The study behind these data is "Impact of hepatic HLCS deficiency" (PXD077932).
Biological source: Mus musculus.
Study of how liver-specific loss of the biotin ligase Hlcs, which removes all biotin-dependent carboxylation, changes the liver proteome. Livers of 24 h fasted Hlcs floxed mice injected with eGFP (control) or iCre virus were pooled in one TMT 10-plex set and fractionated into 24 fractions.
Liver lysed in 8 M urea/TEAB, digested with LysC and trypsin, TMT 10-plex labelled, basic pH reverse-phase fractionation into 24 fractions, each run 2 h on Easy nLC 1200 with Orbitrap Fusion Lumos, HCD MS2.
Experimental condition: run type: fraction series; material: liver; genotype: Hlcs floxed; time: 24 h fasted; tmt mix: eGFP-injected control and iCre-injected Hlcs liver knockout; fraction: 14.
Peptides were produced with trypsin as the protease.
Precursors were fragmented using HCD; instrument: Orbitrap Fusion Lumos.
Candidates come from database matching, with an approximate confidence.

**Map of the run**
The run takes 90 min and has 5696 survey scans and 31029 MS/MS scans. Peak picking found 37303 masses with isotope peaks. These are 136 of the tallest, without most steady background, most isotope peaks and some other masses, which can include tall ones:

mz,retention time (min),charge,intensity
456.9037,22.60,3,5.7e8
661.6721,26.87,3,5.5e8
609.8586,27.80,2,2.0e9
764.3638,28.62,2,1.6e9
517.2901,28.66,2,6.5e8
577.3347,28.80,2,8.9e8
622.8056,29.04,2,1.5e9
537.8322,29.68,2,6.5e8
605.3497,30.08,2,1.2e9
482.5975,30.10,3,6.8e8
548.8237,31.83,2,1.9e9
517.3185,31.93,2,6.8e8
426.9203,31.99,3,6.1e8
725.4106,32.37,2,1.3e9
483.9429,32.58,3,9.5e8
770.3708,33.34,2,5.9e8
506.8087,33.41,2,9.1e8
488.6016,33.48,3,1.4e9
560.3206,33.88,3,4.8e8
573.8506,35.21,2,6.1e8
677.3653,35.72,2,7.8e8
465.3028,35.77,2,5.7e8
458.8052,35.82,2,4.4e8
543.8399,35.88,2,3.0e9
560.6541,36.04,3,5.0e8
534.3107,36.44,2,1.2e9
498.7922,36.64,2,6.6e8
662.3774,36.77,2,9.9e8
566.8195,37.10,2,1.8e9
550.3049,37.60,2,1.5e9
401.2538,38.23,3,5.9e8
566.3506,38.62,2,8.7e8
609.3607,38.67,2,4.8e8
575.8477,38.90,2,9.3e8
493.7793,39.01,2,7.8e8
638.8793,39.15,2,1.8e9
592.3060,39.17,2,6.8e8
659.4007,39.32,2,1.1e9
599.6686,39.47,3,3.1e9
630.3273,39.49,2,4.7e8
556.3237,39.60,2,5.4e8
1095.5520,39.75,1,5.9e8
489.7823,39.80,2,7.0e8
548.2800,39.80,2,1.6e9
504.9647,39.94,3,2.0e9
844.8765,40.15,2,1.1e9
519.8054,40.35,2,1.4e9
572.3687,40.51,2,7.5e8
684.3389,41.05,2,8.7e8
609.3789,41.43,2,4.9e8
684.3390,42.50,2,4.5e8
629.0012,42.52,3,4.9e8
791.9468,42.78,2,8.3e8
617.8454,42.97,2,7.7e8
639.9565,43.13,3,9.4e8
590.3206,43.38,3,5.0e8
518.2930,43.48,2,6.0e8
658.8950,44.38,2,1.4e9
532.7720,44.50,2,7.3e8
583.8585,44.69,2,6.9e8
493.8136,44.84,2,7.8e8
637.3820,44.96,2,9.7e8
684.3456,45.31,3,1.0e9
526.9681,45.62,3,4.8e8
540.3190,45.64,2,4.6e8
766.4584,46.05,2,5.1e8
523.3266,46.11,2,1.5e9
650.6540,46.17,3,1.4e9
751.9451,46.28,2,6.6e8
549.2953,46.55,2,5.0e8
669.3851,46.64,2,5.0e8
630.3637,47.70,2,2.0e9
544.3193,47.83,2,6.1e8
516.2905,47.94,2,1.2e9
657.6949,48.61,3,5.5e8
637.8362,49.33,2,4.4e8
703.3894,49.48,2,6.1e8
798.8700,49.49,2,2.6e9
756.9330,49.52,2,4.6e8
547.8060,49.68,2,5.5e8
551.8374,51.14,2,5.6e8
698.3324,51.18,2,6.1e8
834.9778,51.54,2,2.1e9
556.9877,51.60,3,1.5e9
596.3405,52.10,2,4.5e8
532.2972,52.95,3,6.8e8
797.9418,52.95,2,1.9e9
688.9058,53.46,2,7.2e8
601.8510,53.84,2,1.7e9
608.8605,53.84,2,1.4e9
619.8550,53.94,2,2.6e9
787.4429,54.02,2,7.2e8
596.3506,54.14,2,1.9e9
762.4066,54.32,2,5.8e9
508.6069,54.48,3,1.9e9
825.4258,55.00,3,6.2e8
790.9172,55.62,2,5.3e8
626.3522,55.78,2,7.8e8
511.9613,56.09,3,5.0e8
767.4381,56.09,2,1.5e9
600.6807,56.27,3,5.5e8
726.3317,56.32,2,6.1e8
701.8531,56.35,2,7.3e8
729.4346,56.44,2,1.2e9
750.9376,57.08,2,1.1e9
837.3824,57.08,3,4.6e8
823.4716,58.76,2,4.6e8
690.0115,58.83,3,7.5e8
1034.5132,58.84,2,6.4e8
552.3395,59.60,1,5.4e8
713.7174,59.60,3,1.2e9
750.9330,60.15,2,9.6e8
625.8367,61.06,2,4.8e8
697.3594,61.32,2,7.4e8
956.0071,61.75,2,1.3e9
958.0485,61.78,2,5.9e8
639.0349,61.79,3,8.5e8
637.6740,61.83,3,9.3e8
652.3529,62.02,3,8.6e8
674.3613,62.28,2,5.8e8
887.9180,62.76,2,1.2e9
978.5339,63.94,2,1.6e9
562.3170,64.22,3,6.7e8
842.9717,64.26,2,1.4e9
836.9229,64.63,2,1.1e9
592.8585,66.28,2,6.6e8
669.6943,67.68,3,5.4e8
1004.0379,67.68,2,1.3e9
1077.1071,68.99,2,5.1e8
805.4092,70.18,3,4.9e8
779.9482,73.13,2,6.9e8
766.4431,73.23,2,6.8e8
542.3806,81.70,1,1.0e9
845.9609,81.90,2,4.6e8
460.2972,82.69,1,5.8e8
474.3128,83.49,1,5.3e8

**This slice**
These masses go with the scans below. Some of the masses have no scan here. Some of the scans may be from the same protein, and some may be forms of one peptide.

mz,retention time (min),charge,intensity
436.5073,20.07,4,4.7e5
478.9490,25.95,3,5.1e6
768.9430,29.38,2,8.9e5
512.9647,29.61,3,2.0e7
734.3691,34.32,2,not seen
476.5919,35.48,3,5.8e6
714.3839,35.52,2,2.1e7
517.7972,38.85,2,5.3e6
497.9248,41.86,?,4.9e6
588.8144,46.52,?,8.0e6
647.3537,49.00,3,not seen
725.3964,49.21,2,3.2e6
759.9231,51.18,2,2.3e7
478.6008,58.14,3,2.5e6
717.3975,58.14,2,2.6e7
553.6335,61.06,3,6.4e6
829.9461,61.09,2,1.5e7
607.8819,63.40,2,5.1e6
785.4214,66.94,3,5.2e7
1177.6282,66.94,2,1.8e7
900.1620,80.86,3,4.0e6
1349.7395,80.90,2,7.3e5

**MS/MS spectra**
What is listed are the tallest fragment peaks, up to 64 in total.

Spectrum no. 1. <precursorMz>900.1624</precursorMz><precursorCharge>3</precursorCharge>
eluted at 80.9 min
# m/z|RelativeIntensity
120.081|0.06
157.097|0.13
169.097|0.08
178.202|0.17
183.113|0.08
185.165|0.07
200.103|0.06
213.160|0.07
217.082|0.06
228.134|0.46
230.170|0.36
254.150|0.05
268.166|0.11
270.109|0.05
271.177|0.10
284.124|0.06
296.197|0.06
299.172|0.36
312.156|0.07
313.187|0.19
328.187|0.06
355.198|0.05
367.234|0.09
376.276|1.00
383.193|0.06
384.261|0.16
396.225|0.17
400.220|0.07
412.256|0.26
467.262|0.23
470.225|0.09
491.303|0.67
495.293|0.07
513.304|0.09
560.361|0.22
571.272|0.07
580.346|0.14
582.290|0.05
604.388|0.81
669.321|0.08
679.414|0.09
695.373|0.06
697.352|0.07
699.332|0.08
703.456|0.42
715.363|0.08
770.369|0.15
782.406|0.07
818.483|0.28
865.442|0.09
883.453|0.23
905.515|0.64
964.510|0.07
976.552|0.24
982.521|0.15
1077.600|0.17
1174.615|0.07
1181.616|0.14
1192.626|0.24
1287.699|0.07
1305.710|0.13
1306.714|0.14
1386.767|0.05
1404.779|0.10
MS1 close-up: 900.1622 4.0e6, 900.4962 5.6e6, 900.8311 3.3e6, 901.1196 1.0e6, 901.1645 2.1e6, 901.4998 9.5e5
Call: GVAALTSDPAVQAIVLDTASDVLDK[+229.1629] (confidence 99%)
Protein: Talin-1 (Tln1, P26039)
Assignments: [(157.10, "b2"), (169.10, "internal PA"), (185.17, "internal IV-28"), (200.10, "internal QA"), (213.16, "internal IV"), (217.08, "internal DT"), (228.13, "b3"), (230.17, "cleaved tag"), (268.17, "internal PAV"), (271.18, "a4"), (284.12, "internal DPA"), (299.17, "b4"), (313.19, "internal QAI"), (328.19, "internal VLD"), (376.28, "y1"), (383.19, "internal DPAV"), (384.26, "a5"), (396.23, "internal PAVQ"), (412.26, "b5"), (467.26, "internal PAVQA"), (491.30, "y2"), (495.29, "b6-18"), (513.30, "b6"), (580.35, "internal PAVQAI"), (604.39, "y3"), (697.35, "b8-18"), (703.46, "y4"), (715.36, "b8"), (818.48, "y5"), (865.44, "b10-18"), (883.45, "b10"), (905.52, "y6"), (964.51, "b11-18"), (976.55, "y7"), (982.52, "b11"), (1077.60, "y8"), (1174.62, "y9-18"), (1181.62, "b13"), (1192.63, "y9"), (1287.70, "y10-18"), (1305.71, "y10"), (1306.71, "y10 13C"), (1386.77, "y11-18"), (1404.78, "y11")]

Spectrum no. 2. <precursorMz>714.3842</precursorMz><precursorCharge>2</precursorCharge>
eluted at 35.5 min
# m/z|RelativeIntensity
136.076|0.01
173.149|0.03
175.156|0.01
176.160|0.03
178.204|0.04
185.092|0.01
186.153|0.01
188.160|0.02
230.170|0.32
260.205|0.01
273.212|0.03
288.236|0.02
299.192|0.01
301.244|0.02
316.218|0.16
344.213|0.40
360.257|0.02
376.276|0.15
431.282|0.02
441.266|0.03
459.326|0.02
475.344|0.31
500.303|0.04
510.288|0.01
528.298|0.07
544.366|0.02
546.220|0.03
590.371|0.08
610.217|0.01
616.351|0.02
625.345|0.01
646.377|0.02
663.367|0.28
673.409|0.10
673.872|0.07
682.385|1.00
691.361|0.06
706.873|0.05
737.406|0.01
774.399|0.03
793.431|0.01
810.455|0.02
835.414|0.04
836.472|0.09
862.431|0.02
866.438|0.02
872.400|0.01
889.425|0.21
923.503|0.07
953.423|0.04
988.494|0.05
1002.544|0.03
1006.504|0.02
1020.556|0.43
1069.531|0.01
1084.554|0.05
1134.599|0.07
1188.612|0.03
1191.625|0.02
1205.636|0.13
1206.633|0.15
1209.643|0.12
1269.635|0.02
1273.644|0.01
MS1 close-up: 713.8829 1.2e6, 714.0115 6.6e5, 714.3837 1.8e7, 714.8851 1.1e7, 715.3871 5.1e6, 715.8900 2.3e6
Call: [+229.1629]-NPSYM[+15.9949]DVK[+229.1629] (confidence 99%)
Protein: Microsomal triglyceride transfer protein large subunit (Mttp, O08601)
Assignments: [(136.08, "imm. Y"), (230.17, "cleaved tag"), (316.22, "a1"), (344.21, "b1"), (376.28, "y1"), (441.27, "b2"), (475.34, "y2"), (500.30, "a3"), (510.29, "b3-18"), (528.30, "b3"), (590.37, "y3"), (610.22, "internal PSYM[+15.9949]D"), (663.37, "a4"), (673.41, "y4-64"), (682.39, "parent-64^2"), (691.36, "b4"), (737.41, "y4"), (774.40, "b5-64"), (836.47, "y5-64"), (889.43, "b6-64"), (923.50, "y6-64"), (953.42, "b6"), (988.49, "b7-64"), (1020.56, "y7-64"), (1084.55, "y7")]

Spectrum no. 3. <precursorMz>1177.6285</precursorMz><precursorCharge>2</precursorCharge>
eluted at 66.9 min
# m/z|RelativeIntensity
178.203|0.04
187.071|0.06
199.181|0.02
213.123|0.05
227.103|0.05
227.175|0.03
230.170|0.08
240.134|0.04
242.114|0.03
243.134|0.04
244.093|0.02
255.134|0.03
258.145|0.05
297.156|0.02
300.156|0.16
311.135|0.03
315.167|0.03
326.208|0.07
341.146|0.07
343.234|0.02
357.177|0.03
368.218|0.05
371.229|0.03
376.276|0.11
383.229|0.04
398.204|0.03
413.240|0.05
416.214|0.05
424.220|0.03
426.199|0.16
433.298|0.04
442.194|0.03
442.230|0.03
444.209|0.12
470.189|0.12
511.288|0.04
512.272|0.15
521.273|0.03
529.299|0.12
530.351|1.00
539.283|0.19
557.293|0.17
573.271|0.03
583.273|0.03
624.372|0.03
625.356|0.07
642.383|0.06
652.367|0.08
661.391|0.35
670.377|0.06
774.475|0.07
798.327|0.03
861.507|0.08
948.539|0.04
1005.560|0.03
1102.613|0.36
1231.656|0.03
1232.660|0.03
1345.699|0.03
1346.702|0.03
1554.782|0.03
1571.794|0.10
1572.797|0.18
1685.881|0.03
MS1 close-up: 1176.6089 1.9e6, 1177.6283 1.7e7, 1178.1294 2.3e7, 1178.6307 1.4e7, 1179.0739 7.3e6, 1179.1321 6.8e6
Call: SGLGELILPENEPGSSIMPGK[+229.1629] (confidence 99%)
Protein: Fumarate hydratase, mitochondrial (Fh, P97807)
Assignments: [(187.07, "internal GE"), (199.18, "internal LI-28"), (227.10, "internal PE"), (227.18, "internal LI"), (230.17, "cleaved tag"), (240.13, "b3-18"), (242.11, "internal PGS"), (243.13, "internal EL"), (244.09, "internal EN"), (258.15, "b3"), (297.16, "b4-18"), (300.16, "internal LGE"), (315.17, "b4"), (341.15, "internal PEN"), (357.18, "internal GLGE"), (376.28, "y1"), (413.24, "internal LGEL"), (416.21, "a5"), (426.20, "b5-18"), (433.30, "y2"), (442.23, "internal PGSSI"), (444.21, "b5"), (470.19, "internal PENE"), (529.30, "a6"), (530.35, "y3"), (539.28, "b6-18"), (557.29, "b6"), (573.27, "internal PGSSIM"), (642.38, "a7"), (652.37, "b7-18"), (661.39, "y4"), (670.38, "b7"), (774.48, "y5"), (861.51, "y6"), (948.54, "y7"), (1005.56, "y8"), (1102.61, "y9"), (1231.66, "y10"), (1232.66, "y10 13C"), (1345.70, "y11"), (1346.70, "y11 13C"), (1554.78, "y13-17"), (1571.79, "y13"), (1572.80, "y13 13C")]

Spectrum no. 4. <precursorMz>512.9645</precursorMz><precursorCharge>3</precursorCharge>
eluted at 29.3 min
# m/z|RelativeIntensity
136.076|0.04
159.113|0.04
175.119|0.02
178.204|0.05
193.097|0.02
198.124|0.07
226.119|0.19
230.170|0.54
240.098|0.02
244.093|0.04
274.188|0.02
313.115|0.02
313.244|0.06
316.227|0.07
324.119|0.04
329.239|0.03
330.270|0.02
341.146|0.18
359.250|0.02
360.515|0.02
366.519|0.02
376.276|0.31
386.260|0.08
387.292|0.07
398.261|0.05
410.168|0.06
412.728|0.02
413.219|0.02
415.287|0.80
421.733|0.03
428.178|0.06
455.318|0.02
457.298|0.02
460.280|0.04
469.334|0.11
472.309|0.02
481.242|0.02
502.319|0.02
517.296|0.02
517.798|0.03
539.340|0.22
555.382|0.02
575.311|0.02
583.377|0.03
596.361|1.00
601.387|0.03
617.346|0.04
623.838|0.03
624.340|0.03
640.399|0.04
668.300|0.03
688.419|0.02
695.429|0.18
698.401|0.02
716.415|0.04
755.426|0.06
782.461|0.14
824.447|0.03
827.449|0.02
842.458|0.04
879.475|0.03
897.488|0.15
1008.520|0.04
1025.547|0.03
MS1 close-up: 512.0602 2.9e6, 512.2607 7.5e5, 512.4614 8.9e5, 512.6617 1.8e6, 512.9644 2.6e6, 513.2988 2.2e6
Call: GK[+229.1629]PQDSVGYK[+229.1629] (confidence 99%)
Protein: Microsomal triglyceride transfer protein large subunit (Mttp, O08601)
Assignments: [(136.08, "imm. Y"), (198.12, "internal PQ-28"), (226.12, "internal PQ"), (230.17, "cleaved tag"), (244.09, "internal QD"), (341.15, "internal PQD"), (359.25, "y1-17"), (376.28, "y1"), (387.29, "a2"), (398.26, "b2-17"), (412.73, "b6-18^2"), (413.22, "b6-17^2"), (415.29, "b2"), (421.73, "b6^2"), (428.18, "internal PQDS"), (455.32, "internal K[+229.1629]P"), (539.34, "y2"), (583.38, "internal K[+229.1629]PQ"), (596.36, "y3"), (640.40, "b4"), (695.43, "y4"), (698.40, "internal K[+229.1629]PQD"), (755.43, "b5"), (782.46, "y5"), (824.45, "b6-18"), (842.46, "b6"), (879.48, "y6-18"), (897.49, "y6"), (1008.52, "y7-17"), (1025.55, "y7")]

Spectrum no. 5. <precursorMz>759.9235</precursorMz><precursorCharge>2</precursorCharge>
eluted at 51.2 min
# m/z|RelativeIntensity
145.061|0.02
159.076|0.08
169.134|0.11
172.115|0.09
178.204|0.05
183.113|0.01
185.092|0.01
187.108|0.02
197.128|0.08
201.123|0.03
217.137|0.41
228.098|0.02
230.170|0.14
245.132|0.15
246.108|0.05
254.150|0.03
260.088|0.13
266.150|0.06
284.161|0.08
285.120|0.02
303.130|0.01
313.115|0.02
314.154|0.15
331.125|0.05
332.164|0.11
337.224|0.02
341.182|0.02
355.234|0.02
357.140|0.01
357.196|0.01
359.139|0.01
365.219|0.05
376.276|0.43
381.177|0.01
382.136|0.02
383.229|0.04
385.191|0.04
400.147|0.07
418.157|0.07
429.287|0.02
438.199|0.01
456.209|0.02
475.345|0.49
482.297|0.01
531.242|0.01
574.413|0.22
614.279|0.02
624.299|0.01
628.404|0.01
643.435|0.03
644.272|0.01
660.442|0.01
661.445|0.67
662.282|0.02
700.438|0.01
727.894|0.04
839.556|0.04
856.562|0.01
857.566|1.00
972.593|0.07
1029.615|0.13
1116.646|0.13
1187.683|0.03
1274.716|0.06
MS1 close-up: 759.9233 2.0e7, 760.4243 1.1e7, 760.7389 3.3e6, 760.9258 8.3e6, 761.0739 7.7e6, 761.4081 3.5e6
Call: MLSASGDPVSVVK[+229.1629] (confidence 99%)
Protein: Microsomal triglyceride transfer protein large subunit (Mttp, O08601)
Assignments: [(145.06, "internal SG"), (159.08, "internal SA"), (169.13, "internal PV-28"), (183.11, "internal LS-18"), (187.11, "internal VS"), (197.13, "internal PV"), (201.12, "internal LS"), (217.14, "a2"), (228.10, "internal SAS-18"), (230.17, "cleaved tag"), (245.13, "b2"), (246.11, "internal SAS"), (260.09, "internal SGD"), (266.15, "internal PVS-18"), (284.16, "internal PVS"), (303.13, "internal SASG"), (314.15, "b3-18"), (331.13, "internal ASGD"), (332.16, "b3"), (357.14, "internal SGDP"), (376.28, "y1"), (383.23, "internal PVSV"), (385.19, "b4-18"), (429.29, "y6^2"), (475.35, "y2"), (482.30, "internal PVSVV"), (574.41, "y3"), (643.44, "y4-18"), (644.27, "b7-18"), (661.45, "y4"), (662.28, "b7"), (839.56, "y6-18"), (857.57, "y6"), (972.59, "y7"), (1029.62, "y8"), (1116.65, "y9"), (1187.68, "y10"), (1274.72, "y11")]

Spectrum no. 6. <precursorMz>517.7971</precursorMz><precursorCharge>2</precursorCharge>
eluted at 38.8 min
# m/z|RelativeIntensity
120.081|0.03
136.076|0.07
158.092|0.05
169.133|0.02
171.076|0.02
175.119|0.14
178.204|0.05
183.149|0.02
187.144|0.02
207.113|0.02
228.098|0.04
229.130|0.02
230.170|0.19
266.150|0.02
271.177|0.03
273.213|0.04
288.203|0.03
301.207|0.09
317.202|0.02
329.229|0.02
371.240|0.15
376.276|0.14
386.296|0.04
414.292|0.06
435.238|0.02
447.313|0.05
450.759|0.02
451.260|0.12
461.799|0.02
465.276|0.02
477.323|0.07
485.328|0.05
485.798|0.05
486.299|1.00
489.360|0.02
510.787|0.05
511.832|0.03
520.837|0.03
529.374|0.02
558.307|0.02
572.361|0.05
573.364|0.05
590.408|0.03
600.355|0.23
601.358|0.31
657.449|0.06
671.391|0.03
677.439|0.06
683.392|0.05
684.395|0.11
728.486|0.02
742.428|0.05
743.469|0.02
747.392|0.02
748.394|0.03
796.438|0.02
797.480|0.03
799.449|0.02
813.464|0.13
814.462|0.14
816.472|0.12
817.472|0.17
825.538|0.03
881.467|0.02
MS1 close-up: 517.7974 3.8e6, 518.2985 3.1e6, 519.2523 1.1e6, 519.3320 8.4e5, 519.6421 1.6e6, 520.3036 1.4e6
Call: [+229.1629]-AIADM[+15.9949]LR (confidence 99%)
Protein: Talin-1 (Tln1, P26039)
Assignments: [(158.09, "y1-17"), (175.12, "y1"), (230.17, "cleaved tag"), (271.18, "y2-17"), (273.21, "a1"), (288.20, "y2"), (301.21, "b1"), (371.24, "y3-64"), (386.30, "a2"), (414.29, "b2"), (435.24, "y3"), (485.33, "b3"), (485.80, "parent-64^2"), (572.36, "a4"), (600.36, "b4"), (683.39, "b5-64"), (747.39, "b5")]

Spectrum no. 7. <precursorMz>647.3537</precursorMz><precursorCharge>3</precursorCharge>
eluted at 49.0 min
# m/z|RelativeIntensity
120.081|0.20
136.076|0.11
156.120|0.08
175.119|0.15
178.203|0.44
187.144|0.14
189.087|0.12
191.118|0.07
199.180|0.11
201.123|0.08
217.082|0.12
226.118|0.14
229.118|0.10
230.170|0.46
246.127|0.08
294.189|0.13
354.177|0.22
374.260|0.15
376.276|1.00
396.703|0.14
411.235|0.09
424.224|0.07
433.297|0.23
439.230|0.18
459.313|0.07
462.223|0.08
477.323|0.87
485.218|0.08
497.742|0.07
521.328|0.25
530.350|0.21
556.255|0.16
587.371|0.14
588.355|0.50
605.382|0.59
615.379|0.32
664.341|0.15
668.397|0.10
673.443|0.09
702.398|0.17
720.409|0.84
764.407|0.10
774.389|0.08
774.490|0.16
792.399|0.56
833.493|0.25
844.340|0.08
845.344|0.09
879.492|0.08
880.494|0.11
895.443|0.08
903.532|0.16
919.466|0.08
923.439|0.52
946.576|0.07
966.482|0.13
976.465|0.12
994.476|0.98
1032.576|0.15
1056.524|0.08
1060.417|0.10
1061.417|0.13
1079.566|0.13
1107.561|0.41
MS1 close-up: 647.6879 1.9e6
Call: TLSHPQQMALLDQTK[+229.1629] (confidence 99%)
Protein: Talin-1 (Tln1, P26039)
Assignments: [(187.14, "a2"), (201.12, "internal LS"), (226.12, "internal PQ"), (229.12, "internal LD"), (230.17, "cleaved tag"), (294.19, "y3-18^2"), (354.18, "internal PQQ"), (376.28, "y1"), (396.70, "b7^2"), (411.24, "a4"), (439.23, "b4"), (459.31, "y2-18"), (462.22, "b8^2"), (477.32, "y2"), (485.22, "internal PQQM"), (497.74, "b9^2"), (556.26, "internal PQQMA"), (587.37, "y3-18"), (588.36, "y3-17"), (605.38, "y3"), (664.34, "b6"), (702.40, "y4-18"), (720.41, "y4"), (764.41, "a7"), (774.39, "b7-18"), (792.40, "b7"), (833.49, "y5"), (895.44, "a8"), (923.44, "b8"), (946.58, "y6"), (966.48, "a9"), (976.47, "b9-18"), (994.48, "b9"), (1079.57, "a10"), (1107.56, "b10")]

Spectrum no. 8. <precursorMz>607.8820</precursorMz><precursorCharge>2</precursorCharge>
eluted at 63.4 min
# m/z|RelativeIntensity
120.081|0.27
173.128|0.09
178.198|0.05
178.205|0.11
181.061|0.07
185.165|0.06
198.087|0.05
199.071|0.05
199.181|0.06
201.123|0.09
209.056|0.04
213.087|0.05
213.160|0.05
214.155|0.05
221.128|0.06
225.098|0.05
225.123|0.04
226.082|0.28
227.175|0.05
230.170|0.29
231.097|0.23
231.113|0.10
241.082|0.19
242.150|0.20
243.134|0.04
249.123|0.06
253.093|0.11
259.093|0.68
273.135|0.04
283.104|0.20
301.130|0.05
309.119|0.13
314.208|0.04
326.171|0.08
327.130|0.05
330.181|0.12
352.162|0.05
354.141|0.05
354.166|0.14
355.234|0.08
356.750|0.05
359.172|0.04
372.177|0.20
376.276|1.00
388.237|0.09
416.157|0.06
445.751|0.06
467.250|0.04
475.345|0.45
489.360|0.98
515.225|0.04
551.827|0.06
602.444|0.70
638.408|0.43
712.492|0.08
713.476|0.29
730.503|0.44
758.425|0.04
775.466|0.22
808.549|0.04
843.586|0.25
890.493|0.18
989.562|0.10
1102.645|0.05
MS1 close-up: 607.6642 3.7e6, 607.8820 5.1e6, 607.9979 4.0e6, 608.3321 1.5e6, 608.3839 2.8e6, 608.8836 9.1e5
Call: EEILQILK[+229.1629] (confidence 99%)
Protein: Microsomal triglyceride transfer protein large subunit (Mttp, O08601)
Assignments: [(199.18, "internal IL-28"), (214.16, "internal LQ-28"), (225.12, "internal EI-18"), (227.18, "internal IL"), (230.17, "cleaved tag"), (231.10, "a2"), (241.08, "b2-18"), (242.15, "internal LQ"), (243.13, "internal EI"), (259.09, "b2"), (354.17, "b3-18"), (355.23, "internal ILQ"), (372.18, "b3"), (376.28, "y1"), (467.25, "b4-18"), (489.36, "y2"), (602.44, "y3"), (712.49, "y4-18"), (713.48, "y4-17"), (730.50, "y4"), (843.59, "y5")]

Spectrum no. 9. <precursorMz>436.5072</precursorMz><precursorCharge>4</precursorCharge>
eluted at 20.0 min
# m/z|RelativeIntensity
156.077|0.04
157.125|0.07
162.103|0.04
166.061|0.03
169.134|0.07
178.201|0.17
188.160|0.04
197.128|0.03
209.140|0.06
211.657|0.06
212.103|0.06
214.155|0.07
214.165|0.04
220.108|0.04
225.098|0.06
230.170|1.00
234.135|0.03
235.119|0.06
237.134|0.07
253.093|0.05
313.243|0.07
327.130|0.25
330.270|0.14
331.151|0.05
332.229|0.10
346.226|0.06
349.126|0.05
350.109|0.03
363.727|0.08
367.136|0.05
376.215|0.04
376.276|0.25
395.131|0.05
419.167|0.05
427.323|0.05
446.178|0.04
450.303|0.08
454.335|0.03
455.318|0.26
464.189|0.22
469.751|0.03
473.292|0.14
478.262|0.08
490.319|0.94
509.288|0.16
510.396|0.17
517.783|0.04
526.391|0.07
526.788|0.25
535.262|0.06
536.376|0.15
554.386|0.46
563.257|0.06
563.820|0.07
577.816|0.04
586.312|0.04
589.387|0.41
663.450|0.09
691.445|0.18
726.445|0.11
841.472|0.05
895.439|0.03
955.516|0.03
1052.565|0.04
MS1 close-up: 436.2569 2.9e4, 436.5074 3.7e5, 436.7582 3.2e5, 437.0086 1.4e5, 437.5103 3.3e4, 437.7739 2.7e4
Call: K[+229.1629]PVHPNDHVNK[+229.1629] (confidence 85%) or [+229.1629]-KPVHPNDHVNK[+229.1629] (confidence 15%)
The fragments leave the site open.
Protein: Fumarate hydratase, mitochondrial (Fh, P97807)
Assignments under the best match: [(169.13, "internal PV-28"), (197.13, "internal PV"), (209.14, "internal VH-28"), (212.10, "internal PN"), (225.10, "internal DH-28"), (230.17, "cleaved tag"), (235.12, "internal HP"), (237.13, "internal VH"), (253.09, "internal DH"), (327.13, "internal PND"), (330.27, "a1"), (346.23, "b4^2"), (363.73, "y4^2"), (367.14, "internal NDH"), (376.28, "y1"), (427.32, "a2"), (455.32, "b2"), (464.19, "internal HPND"), (469.75, "y6-17^2"), (473.29, "y2-17"), (478.26, "y6^2"), (490.32, "y2"), (509.29, "b7^2"), (517.78, "y7-18^2"), (526.39, "a3"), (526.79, "y7^2"), (536.38, "b3-18"), (554.39, "b3"), (563.26, "internal PNDHV"), (577.82, "b8^2"), (586.31, "y8-18^2"), (589.39, "y3"), (663.45, "a4"), (691.45, "b4"), (726.45, "y4"), (841.47, "y5"), (955.52, "y6"), (1052.57, "y7")]

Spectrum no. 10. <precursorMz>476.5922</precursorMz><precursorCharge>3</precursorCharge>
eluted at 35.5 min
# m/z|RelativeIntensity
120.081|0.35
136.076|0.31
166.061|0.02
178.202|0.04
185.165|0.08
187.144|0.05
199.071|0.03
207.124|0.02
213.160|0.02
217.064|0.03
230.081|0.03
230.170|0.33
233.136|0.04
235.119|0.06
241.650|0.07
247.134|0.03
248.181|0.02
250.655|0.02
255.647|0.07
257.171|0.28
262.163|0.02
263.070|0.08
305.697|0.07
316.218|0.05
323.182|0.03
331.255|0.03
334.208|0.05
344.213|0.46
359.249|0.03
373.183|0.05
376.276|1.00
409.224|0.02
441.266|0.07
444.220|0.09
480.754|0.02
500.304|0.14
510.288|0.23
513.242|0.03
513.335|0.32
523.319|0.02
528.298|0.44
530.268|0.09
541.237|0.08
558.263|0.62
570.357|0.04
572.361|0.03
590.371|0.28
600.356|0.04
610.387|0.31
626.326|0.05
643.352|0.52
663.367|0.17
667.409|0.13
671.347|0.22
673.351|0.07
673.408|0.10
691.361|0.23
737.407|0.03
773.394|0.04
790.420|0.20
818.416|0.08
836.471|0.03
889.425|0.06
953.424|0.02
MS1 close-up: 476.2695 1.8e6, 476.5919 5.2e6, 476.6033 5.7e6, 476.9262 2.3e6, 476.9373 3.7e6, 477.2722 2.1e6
Same neutral mass as scan 2, in a different charge state and at about the same time. Recurring here: that scan's b1, b2, b3, b4, b6, y1, y3 and y4.
Call: [+229.1629]-NPSYM[+15.9949]DVK[+229.1629] (confidence 99%)
Protein: Microsomal triglyceride transfer protein large subunit (Mttp, O08601)
Assignments: [(136.08, "imm. Y"), (230.17, "cleaved tag"), (316.22, "a1"), (344.21, "b1"), (359.25, "y1-17"), (376.28, "y1"), (441.27, "b2"), (500.30, "a3"), (510.29, "b3-18"), (528.30, "b3"), (572.36, "y3-18"), (590.37, "y3"), (663.37, "a4"), (673.35, "b4-18"), (673.41, "y4-64"), (691.36, "b4"), (737.41, "y4"), (836.47, "y5-64"), (889.43, "b6-64"), (953.42, "b6")]

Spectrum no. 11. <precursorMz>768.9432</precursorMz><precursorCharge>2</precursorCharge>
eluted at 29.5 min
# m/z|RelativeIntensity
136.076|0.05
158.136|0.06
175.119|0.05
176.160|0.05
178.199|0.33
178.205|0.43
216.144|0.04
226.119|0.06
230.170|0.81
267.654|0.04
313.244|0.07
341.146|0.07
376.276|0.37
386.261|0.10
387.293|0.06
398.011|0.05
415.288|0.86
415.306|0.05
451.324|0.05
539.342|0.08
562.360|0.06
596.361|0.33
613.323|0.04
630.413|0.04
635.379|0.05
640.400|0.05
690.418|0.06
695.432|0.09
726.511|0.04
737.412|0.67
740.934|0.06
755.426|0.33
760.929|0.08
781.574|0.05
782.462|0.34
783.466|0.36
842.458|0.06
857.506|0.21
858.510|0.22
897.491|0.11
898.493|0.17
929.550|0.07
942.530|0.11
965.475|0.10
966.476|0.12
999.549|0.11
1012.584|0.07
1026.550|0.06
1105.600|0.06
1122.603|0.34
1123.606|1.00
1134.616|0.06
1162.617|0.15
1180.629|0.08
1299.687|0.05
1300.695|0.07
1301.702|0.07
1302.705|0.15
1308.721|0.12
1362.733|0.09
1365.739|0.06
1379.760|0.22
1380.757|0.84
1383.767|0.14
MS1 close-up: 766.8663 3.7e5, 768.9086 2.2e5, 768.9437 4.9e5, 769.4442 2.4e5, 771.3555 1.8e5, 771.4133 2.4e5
The same neutral mass as scan 4, at another charge and at about the same time. Shared peaks include that scan's b5, b6, y1, y2, y3, y4, y5 and y6.
Call: GK[+229.1629]PQDSVGYK[+229.1629] (confidence 99%)
Protein: Microsomal triglyceride transfer protein large subunit (Mttp, O08601)
Assignments: [(136.08, "imm. Y"), (230.17, "cleaved tag"), (341.15, "internal PQD"), (376.28, "y1"), (387.29, "a2"), (415.29, "b2"), (539.34, "y2"), (596.36, "y3"), (640.40, "b4"), (695.43, "y4"), (737.41, "b5-18"), (755.43, "b5"), (782.46, "y5"), (842.46, "b6"), (897.49, "y6"), (1122.60, "y8")]

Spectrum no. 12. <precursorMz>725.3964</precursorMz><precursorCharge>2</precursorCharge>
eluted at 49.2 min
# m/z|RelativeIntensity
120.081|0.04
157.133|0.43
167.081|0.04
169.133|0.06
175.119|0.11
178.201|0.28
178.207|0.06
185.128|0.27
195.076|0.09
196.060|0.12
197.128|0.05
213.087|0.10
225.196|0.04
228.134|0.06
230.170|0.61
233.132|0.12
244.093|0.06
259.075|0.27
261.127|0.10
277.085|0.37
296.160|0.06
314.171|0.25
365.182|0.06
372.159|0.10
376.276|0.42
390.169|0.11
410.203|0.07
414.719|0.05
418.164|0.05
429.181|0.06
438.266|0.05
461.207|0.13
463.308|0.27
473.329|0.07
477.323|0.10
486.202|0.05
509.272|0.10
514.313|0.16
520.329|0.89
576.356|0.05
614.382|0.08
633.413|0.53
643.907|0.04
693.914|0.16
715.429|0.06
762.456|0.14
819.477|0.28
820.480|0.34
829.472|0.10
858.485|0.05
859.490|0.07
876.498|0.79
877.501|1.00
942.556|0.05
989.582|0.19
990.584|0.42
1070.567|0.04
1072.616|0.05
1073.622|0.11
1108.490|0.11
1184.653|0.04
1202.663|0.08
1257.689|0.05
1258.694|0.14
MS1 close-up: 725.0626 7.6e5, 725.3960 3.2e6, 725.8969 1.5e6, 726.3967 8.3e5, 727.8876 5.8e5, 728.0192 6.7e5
Call: AIEM[+15.9949]LGGELGSK[+229.1629] (confidence 99%)
Protein: Fumarate hydratase, mitochondrial (Fh, P97807)
Assignments: [(157.13, "a2"), (185.13, "b2"), (228.13, "internal LGG"), (230.17, "cleaved tag"), (233.13, "internal M[+15.9949]L-28"), (244.09, "internal GGE"), (259.08, "internal EM[+15.9949]-18"), (261.13, "internal M[+15.9949]L"), (277.09, "internal EM[+15.9949]"), (296.16, "b3-18"), (314.17, "b3"), (372.16, "internal IEM[+15.9949]-18"), (376.28, "y1"), (390.17, "internal IEM[+15.9949]"), (461.21, "b4"), (463.31, "y2"), (520.33, "y3"), (633.41, "y4"), (762.46, "y5"), (819.48, "y6"), (858.49, "y7-18"), (876.50, "y7"), (989.58, "y8"), (1072.62, "y9-64")]

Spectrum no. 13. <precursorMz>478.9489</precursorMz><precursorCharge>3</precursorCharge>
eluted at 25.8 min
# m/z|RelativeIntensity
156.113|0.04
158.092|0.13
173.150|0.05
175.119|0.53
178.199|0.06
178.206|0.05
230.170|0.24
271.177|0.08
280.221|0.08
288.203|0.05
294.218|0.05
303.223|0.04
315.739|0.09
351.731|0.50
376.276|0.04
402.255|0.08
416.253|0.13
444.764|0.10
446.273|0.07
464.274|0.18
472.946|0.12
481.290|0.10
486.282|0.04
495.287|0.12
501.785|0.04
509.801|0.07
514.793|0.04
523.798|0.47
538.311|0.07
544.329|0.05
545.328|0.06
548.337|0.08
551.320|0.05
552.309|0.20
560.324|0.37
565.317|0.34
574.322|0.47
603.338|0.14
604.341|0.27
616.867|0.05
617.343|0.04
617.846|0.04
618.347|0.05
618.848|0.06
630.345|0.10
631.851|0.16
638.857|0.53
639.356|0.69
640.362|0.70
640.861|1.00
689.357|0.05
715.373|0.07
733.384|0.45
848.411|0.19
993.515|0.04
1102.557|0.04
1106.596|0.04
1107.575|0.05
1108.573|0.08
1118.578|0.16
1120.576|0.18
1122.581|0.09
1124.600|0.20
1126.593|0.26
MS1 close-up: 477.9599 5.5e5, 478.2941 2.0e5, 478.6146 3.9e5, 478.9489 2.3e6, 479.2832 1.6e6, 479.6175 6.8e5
Call: [+229.1629]-K[+229.1629]DEGTGTLR (confidence 99%)
Protein: Talin-1 (Tln1, P26039)
Assignments: [(158.09, "y1-17"), (175.12, "y1"), (230.17, "cleaved tag"), (271.18, "y2-17"), (288.20, "y2"), (294.22, "b1^2"), (351.73, "b2^2"), (416.25, "b3^2"), (444.76, "b4^2"), (446.27, "y4"), (472.95, "parent-18^3"), (486.28, "b5-18^2"), (495.29, "b5^2"), (514.79, "b6-18^2"), (523.80, "b6^2"), (565.32, "b7-18^2"), (574.32, "b7^2"), (604.34, "y6"), (715.37, "y7-18"), (733.38, "y7"), (848.41, "y8")]

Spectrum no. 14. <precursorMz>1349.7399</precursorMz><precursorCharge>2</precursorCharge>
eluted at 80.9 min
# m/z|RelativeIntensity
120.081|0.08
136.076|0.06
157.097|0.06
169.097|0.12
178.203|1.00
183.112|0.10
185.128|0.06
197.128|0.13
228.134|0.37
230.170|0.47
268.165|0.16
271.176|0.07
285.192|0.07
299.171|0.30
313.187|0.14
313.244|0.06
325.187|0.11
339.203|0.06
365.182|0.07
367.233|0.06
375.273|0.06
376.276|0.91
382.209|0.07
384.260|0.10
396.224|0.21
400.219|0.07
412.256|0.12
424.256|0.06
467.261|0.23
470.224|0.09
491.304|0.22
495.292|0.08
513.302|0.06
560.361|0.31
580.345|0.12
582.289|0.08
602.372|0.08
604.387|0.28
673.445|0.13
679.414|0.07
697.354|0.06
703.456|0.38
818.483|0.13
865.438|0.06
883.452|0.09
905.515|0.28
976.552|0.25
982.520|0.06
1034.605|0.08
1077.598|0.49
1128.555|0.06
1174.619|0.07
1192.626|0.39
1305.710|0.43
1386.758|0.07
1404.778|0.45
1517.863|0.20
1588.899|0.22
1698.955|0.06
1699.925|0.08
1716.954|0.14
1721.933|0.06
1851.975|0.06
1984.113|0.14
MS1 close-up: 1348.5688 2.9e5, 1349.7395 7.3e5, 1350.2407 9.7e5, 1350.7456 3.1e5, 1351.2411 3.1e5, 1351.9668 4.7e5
Same neutral mass as scan 1, in a different charge state and at about the same time. Shared peaks include that scan's y4, y5, y6, y7, y8, y9, y10 and y11.
Call: GVAALTSDPAVQAIVLDTASDVLDK[+229.1629] (confidence 99%)
Protein: Talin-1 (Tln1, P26039)
Assignments: [(157.10, "b2"), (169.10, "internal PA"), (185.13, "internal AL"), (228.13, "b3"), (230.17, "cleaved tag"), (268.17, "internal PAV"), (271.18, "a4"), (299.17, "b4"), (313.19, "internal QAI"), (376.28, "y1"), (384.26, "a5"), (396.22, "internal PAVQ"), (412.26, "b5"), (467.26, "internal PAVQA"), (491.30, "y2"), (495.29, "b6-18"), (513.30, "b6"), (580.35, "internal PAVQAI"), (604.39, "y3"), (697.35, "b8-18"), (703.46, "y4"), (818.48, "y5"), (865.44, "b10-18"), (883.45, "b10"), (905.52, "y6"), (976.55, "y7"), (982.52, "b11"), (1077.60, "y8"), (1174.62, "y9-18"), (1192.63, "y9"), (1305.71, "y10"), (1386.76, "y11-18"), (1404.78, "y11"), (1517.86, "y12"), (1588.90, "y13"), (1698.96, "y14-18"), (1699.93, "y14-17"), (1716.95, "y14"), (1984.11, "y17")]

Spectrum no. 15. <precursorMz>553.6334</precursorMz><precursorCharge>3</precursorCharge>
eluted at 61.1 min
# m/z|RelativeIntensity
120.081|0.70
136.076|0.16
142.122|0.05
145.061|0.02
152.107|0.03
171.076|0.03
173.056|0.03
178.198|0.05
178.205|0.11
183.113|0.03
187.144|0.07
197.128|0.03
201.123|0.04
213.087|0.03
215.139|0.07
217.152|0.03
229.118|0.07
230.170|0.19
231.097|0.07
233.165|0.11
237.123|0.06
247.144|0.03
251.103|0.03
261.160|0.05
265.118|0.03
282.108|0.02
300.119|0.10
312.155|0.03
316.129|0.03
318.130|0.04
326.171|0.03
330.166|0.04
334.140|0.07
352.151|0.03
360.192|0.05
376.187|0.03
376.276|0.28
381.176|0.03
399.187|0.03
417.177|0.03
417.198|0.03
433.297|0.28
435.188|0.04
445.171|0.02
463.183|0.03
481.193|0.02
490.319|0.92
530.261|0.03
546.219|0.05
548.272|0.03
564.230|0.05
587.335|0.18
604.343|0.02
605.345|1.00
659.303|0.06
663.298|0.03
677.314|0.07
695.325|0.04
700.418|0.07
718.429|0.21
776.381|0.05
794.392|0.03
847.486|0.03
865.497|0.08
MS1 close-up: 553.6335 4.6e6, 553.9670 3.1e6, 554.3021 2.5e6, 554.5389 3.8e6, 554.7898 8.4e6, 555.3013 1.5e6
Call: LTYSTEVFLDGGK[+229.1629] (confidence 99%)
Protein: Microsomal triglyceride transfer protein large subunit (Mttp, O08601)
Assignments: [(120.08, "imm. F"), (136.08, "imm. Y"), (145.06, "internal DG-28"), (173.06, "internal DG"), (187.14, "a2"), (197.13, "b2-18"), (201.12, "internal EV-28"), (213.09, "internal TE-18"), (215.14, "b2"), (217.15, "y2^2"), (229.12, "internal EV"), (230.17, "cleaved tag"), (231.10, "internal TE"), (233.17, "internal FL-28"), (237.12, "internal TY-28"), (247.14, "internal VF"), (251.10, "internal YS"), (261.16, "internal FL"), (265.12, "internal TY"), (300.12, "internal STE-18"), (312.16, "internal TEV-18"), (318.13, "internal STE"), (330.17, "internal TEV"), (334.14, "internal TYS-18"), (352.15, "internal TYS"), (360.19, "b3-18"), (376.19, "internal EVF"), (376.28, "y1"), (417.20, "internal STEV"), (433.30, "y2"), (481.19, "internal YSTE"), (490.32, "y3"), (548.27, "b5-18"), (587.34, "y4-18"), (605.35, "y4"), (677.31, "b6-18"), (695.33, "b6"), (700.42, "y5-18"), (718.43, "y5"), (776.38, "b7-18"), (794.39, "b7"), (847.49, "y6-18"), (865.50, "y6")]

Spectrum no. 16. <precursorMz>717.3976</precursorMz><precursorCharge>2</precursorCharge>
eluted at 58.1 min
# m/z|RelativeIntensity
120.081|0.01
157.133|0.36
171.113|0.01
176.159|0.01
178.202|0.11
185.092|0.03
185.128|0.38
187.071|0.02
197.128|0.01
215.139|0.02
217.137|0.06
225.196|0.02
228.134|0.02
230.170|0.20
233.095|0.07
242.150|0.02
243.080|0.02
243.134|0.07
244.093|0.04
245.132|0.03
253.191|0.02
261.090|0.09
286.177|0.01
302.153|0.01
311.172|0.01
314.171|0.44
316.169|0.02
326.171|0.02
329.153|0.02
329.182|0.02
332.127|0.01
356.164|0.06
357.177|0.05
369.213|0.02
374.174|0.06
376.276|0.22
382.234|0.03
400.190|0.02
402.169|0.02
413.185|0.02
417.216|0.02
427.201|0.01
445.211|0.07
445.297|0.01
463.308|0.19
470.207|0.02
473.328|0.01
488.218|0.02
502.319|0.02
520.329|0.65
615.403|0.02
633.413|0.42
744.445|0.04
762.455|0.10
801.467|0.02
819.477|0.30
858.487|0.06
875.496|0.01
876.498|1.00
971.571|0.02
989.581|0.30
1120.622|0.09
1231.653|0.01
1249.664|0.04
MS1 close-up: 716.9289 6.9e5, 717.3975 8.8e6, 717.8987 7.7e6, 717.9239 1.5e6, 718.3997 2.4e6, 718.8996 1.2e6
Relative to scan 12, the neutral mass is about 16.00 Da lighter. The peaks in common include scan 12's y1, y2, y3, y4, y5, y6, y7 and y8. Moved by the same mass: scan 12's b4 to 445.21.
Call: AIEMLGGELGSK[+229.1629] (confidence 99%)
Protein: Fumarate hydratase, mitochondrial (Fh, P97807)
Assignments: [(157.13, "a2"), (171.11, "internal LG"), (185.13, "b2"), (187.07, "internal GE"), (215.14, "internal IE-28"), (217.14, "internal ML-28"), (228.13, "internal LGG"), (230.17, "cleaved tag"), (233.10, "internal EM-28"), (243.08, "internal EM-18"), (243.13, "internal IE"), (244.09, "internal GGE"), (245.13, "internal ML"), (261.09, "internal EM"), (286.18, "a3"), (302.15, "internal MLG"), (314.17, "b3"), (356.16, "internal IEM-18"), (357.18, "internal LGGE"), (374.17, "internal IEM"), (376.28, "y1"), (417.22, "a4"), (427.20, "b4-18"), (445.21, "b4"), (445.30, "y2-18"), (463.31, "y2"), (502.32, "y3-18"), (520.33, "y3"), (615.40, "y4-18"), (633.41, "y4"), (744.45, "y5-18"), (762.46, "y5"), (801.47, "y6-18"), (819.48, "y6"), (858.49, "y7-18"), (876.50, "y7"), (971.57, "y8-18"), (989.58, "y8"), (1120.62, "y9"), (1231.65, "y10-18"), (1249.66, "y10")]

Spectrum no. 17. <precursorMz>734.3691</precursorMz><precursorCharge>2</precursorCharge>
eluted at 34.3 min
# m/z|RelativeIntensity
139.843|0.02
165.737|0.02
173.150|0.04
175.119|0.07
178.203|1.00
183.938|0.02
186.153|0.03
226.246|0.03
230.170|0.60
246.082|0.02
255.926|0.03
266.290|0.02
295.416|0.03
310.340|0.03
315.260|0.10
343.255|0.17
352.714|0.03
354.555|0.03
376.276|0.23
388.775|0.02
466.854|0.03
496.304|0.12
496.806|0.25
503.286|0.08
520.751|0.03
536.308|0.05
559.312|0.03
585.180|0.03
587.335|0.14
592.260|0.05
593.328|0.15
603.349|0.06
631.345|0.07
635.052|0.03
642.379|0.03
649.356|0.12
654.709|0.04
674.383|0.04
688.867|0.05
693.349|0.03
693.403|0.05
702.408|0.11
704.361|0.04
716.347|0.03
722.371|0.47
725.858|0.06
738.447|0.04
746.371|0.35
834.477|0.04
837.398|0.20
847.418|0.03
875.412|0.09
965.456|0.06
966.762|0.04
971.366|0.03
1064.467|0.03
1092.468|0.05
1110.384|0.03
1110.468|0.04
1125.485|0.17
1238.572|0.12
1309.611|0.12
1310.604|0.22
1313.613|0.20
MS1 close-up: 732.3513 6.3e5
Call: [+229.1629]-LC[+57.0215]QN[+0.9840]EGC[+57.0215]K[+229.1629] (confidence 99%)
Protein: Microsomal triglyceride transfer protein large subunit (Mttp, O08601)
Assignments: [(230.17, "cleaved tag"), (315.26, "a1"), (343.26, "b1"), (376.28, "y1"), (503.29, "b2"), (536.31, "y2"), (593.33, "y3"), (603.35, "a3"), (631.35, "b3"), (704.36, "y4-18"), (722.37, "y4"), (725.86, "parent-17^2"), (746.37, "b4"), (837.40, "y5"), (847.42, "a5"), (875.41, "b5"), (965.46, "y6"), (1064.47, "a7"), (1092.47, "b7"), (1125.49, "y7")]

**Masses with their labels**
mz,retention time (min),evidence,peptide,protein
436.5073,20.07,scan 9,K[+229.1629]PVHPNDHVNK[+229.1629] (site uncertain),Fh
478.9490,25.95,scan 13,[+229.1629]-K[+229.1629]DEGTGTLR,Tln1
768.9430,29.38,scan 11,GK[+229.1629]PQDSVGYK[+229.1629],Mttp
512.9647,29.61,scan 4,GK[+229.1629]PQDSVGYK[+229.1629],Mttp
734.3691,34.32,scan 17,[+229.1629]-LC[+57.0215]QN[+0.9840]EGC[+57.0215]K[+229.1629],Mttp
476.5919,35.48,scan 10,[+229.1629]-NPSYM[+15.9949]DVK[+229.1629],Mttp
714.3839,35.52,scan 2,[+229.1629]-NPSYM[+15.9949]DVK[+229.1629],Mttp
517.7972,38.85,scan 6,[+229.1629]-AIADM[+15.9949]LR,Tln1
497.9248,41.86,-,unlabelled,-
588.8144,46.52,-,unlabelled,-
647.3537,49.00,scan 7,TLSHPQQMALLDQTK[+229.1629],Tln1
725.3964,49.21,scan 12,AIEM[+15.9949]LGGELGSK[+229.1629],Fh
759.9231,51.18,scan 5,MLSASGDPVSVVK[+229.1629],Mttp
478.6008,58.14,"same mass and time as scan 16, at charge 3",AIEMLGGELGSK[+229.1629],Fh
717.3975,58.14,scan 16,AIEMLGGELGSK[+229.1629],Fh
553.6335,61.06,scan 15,LTYSTEVFLDGGK[+229.1629],Mttp
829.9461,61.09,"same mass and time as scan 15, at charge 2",LTYSTEVFLDGGK[+229.1629],Mttp
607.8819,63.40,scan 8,EEILQILK[+229.1629],Mttp
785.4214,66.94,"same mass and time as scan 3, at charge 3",SGLGELILPENEPGSSIMPGK[+229.1629],Fh
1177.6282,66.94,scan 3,SGLGELILPENEPGSSIMPGK[+229.1629],Fh
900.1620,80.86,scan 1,GVAALTSDPAVQAIVLDTASDVLDK[+229.1629],Tln1
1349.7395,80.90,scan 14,GVAALTSDPAVQAIVLDTASDVLDK[+229.1629],Tln1

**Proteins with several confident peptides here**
- Scans 1, 6, 7, 13 and 14: 4 peptides of Talin-1 (Tln1, P26039). These scans cover residues 138-146, 1137-1161, 1752-1766 and 2211-2217 of its 2541 residues.
- Scans 2, 4, 5, 8, 10, 11, 15 and 17: 6 peptides of Microsomal triglyceride transfer protein large subunit (Mttp, O08601). These scans cover residues 36-58, 342-349, 439-446, 550-557 and 716-728 of its 894 residues.
- Scans 3, 9, 12 and 16: 3 peptides of Fumarate hydratase, mitochondrial (Fh, P97807). These scans cover residues 158-180 and 348-368 of its 507 residues.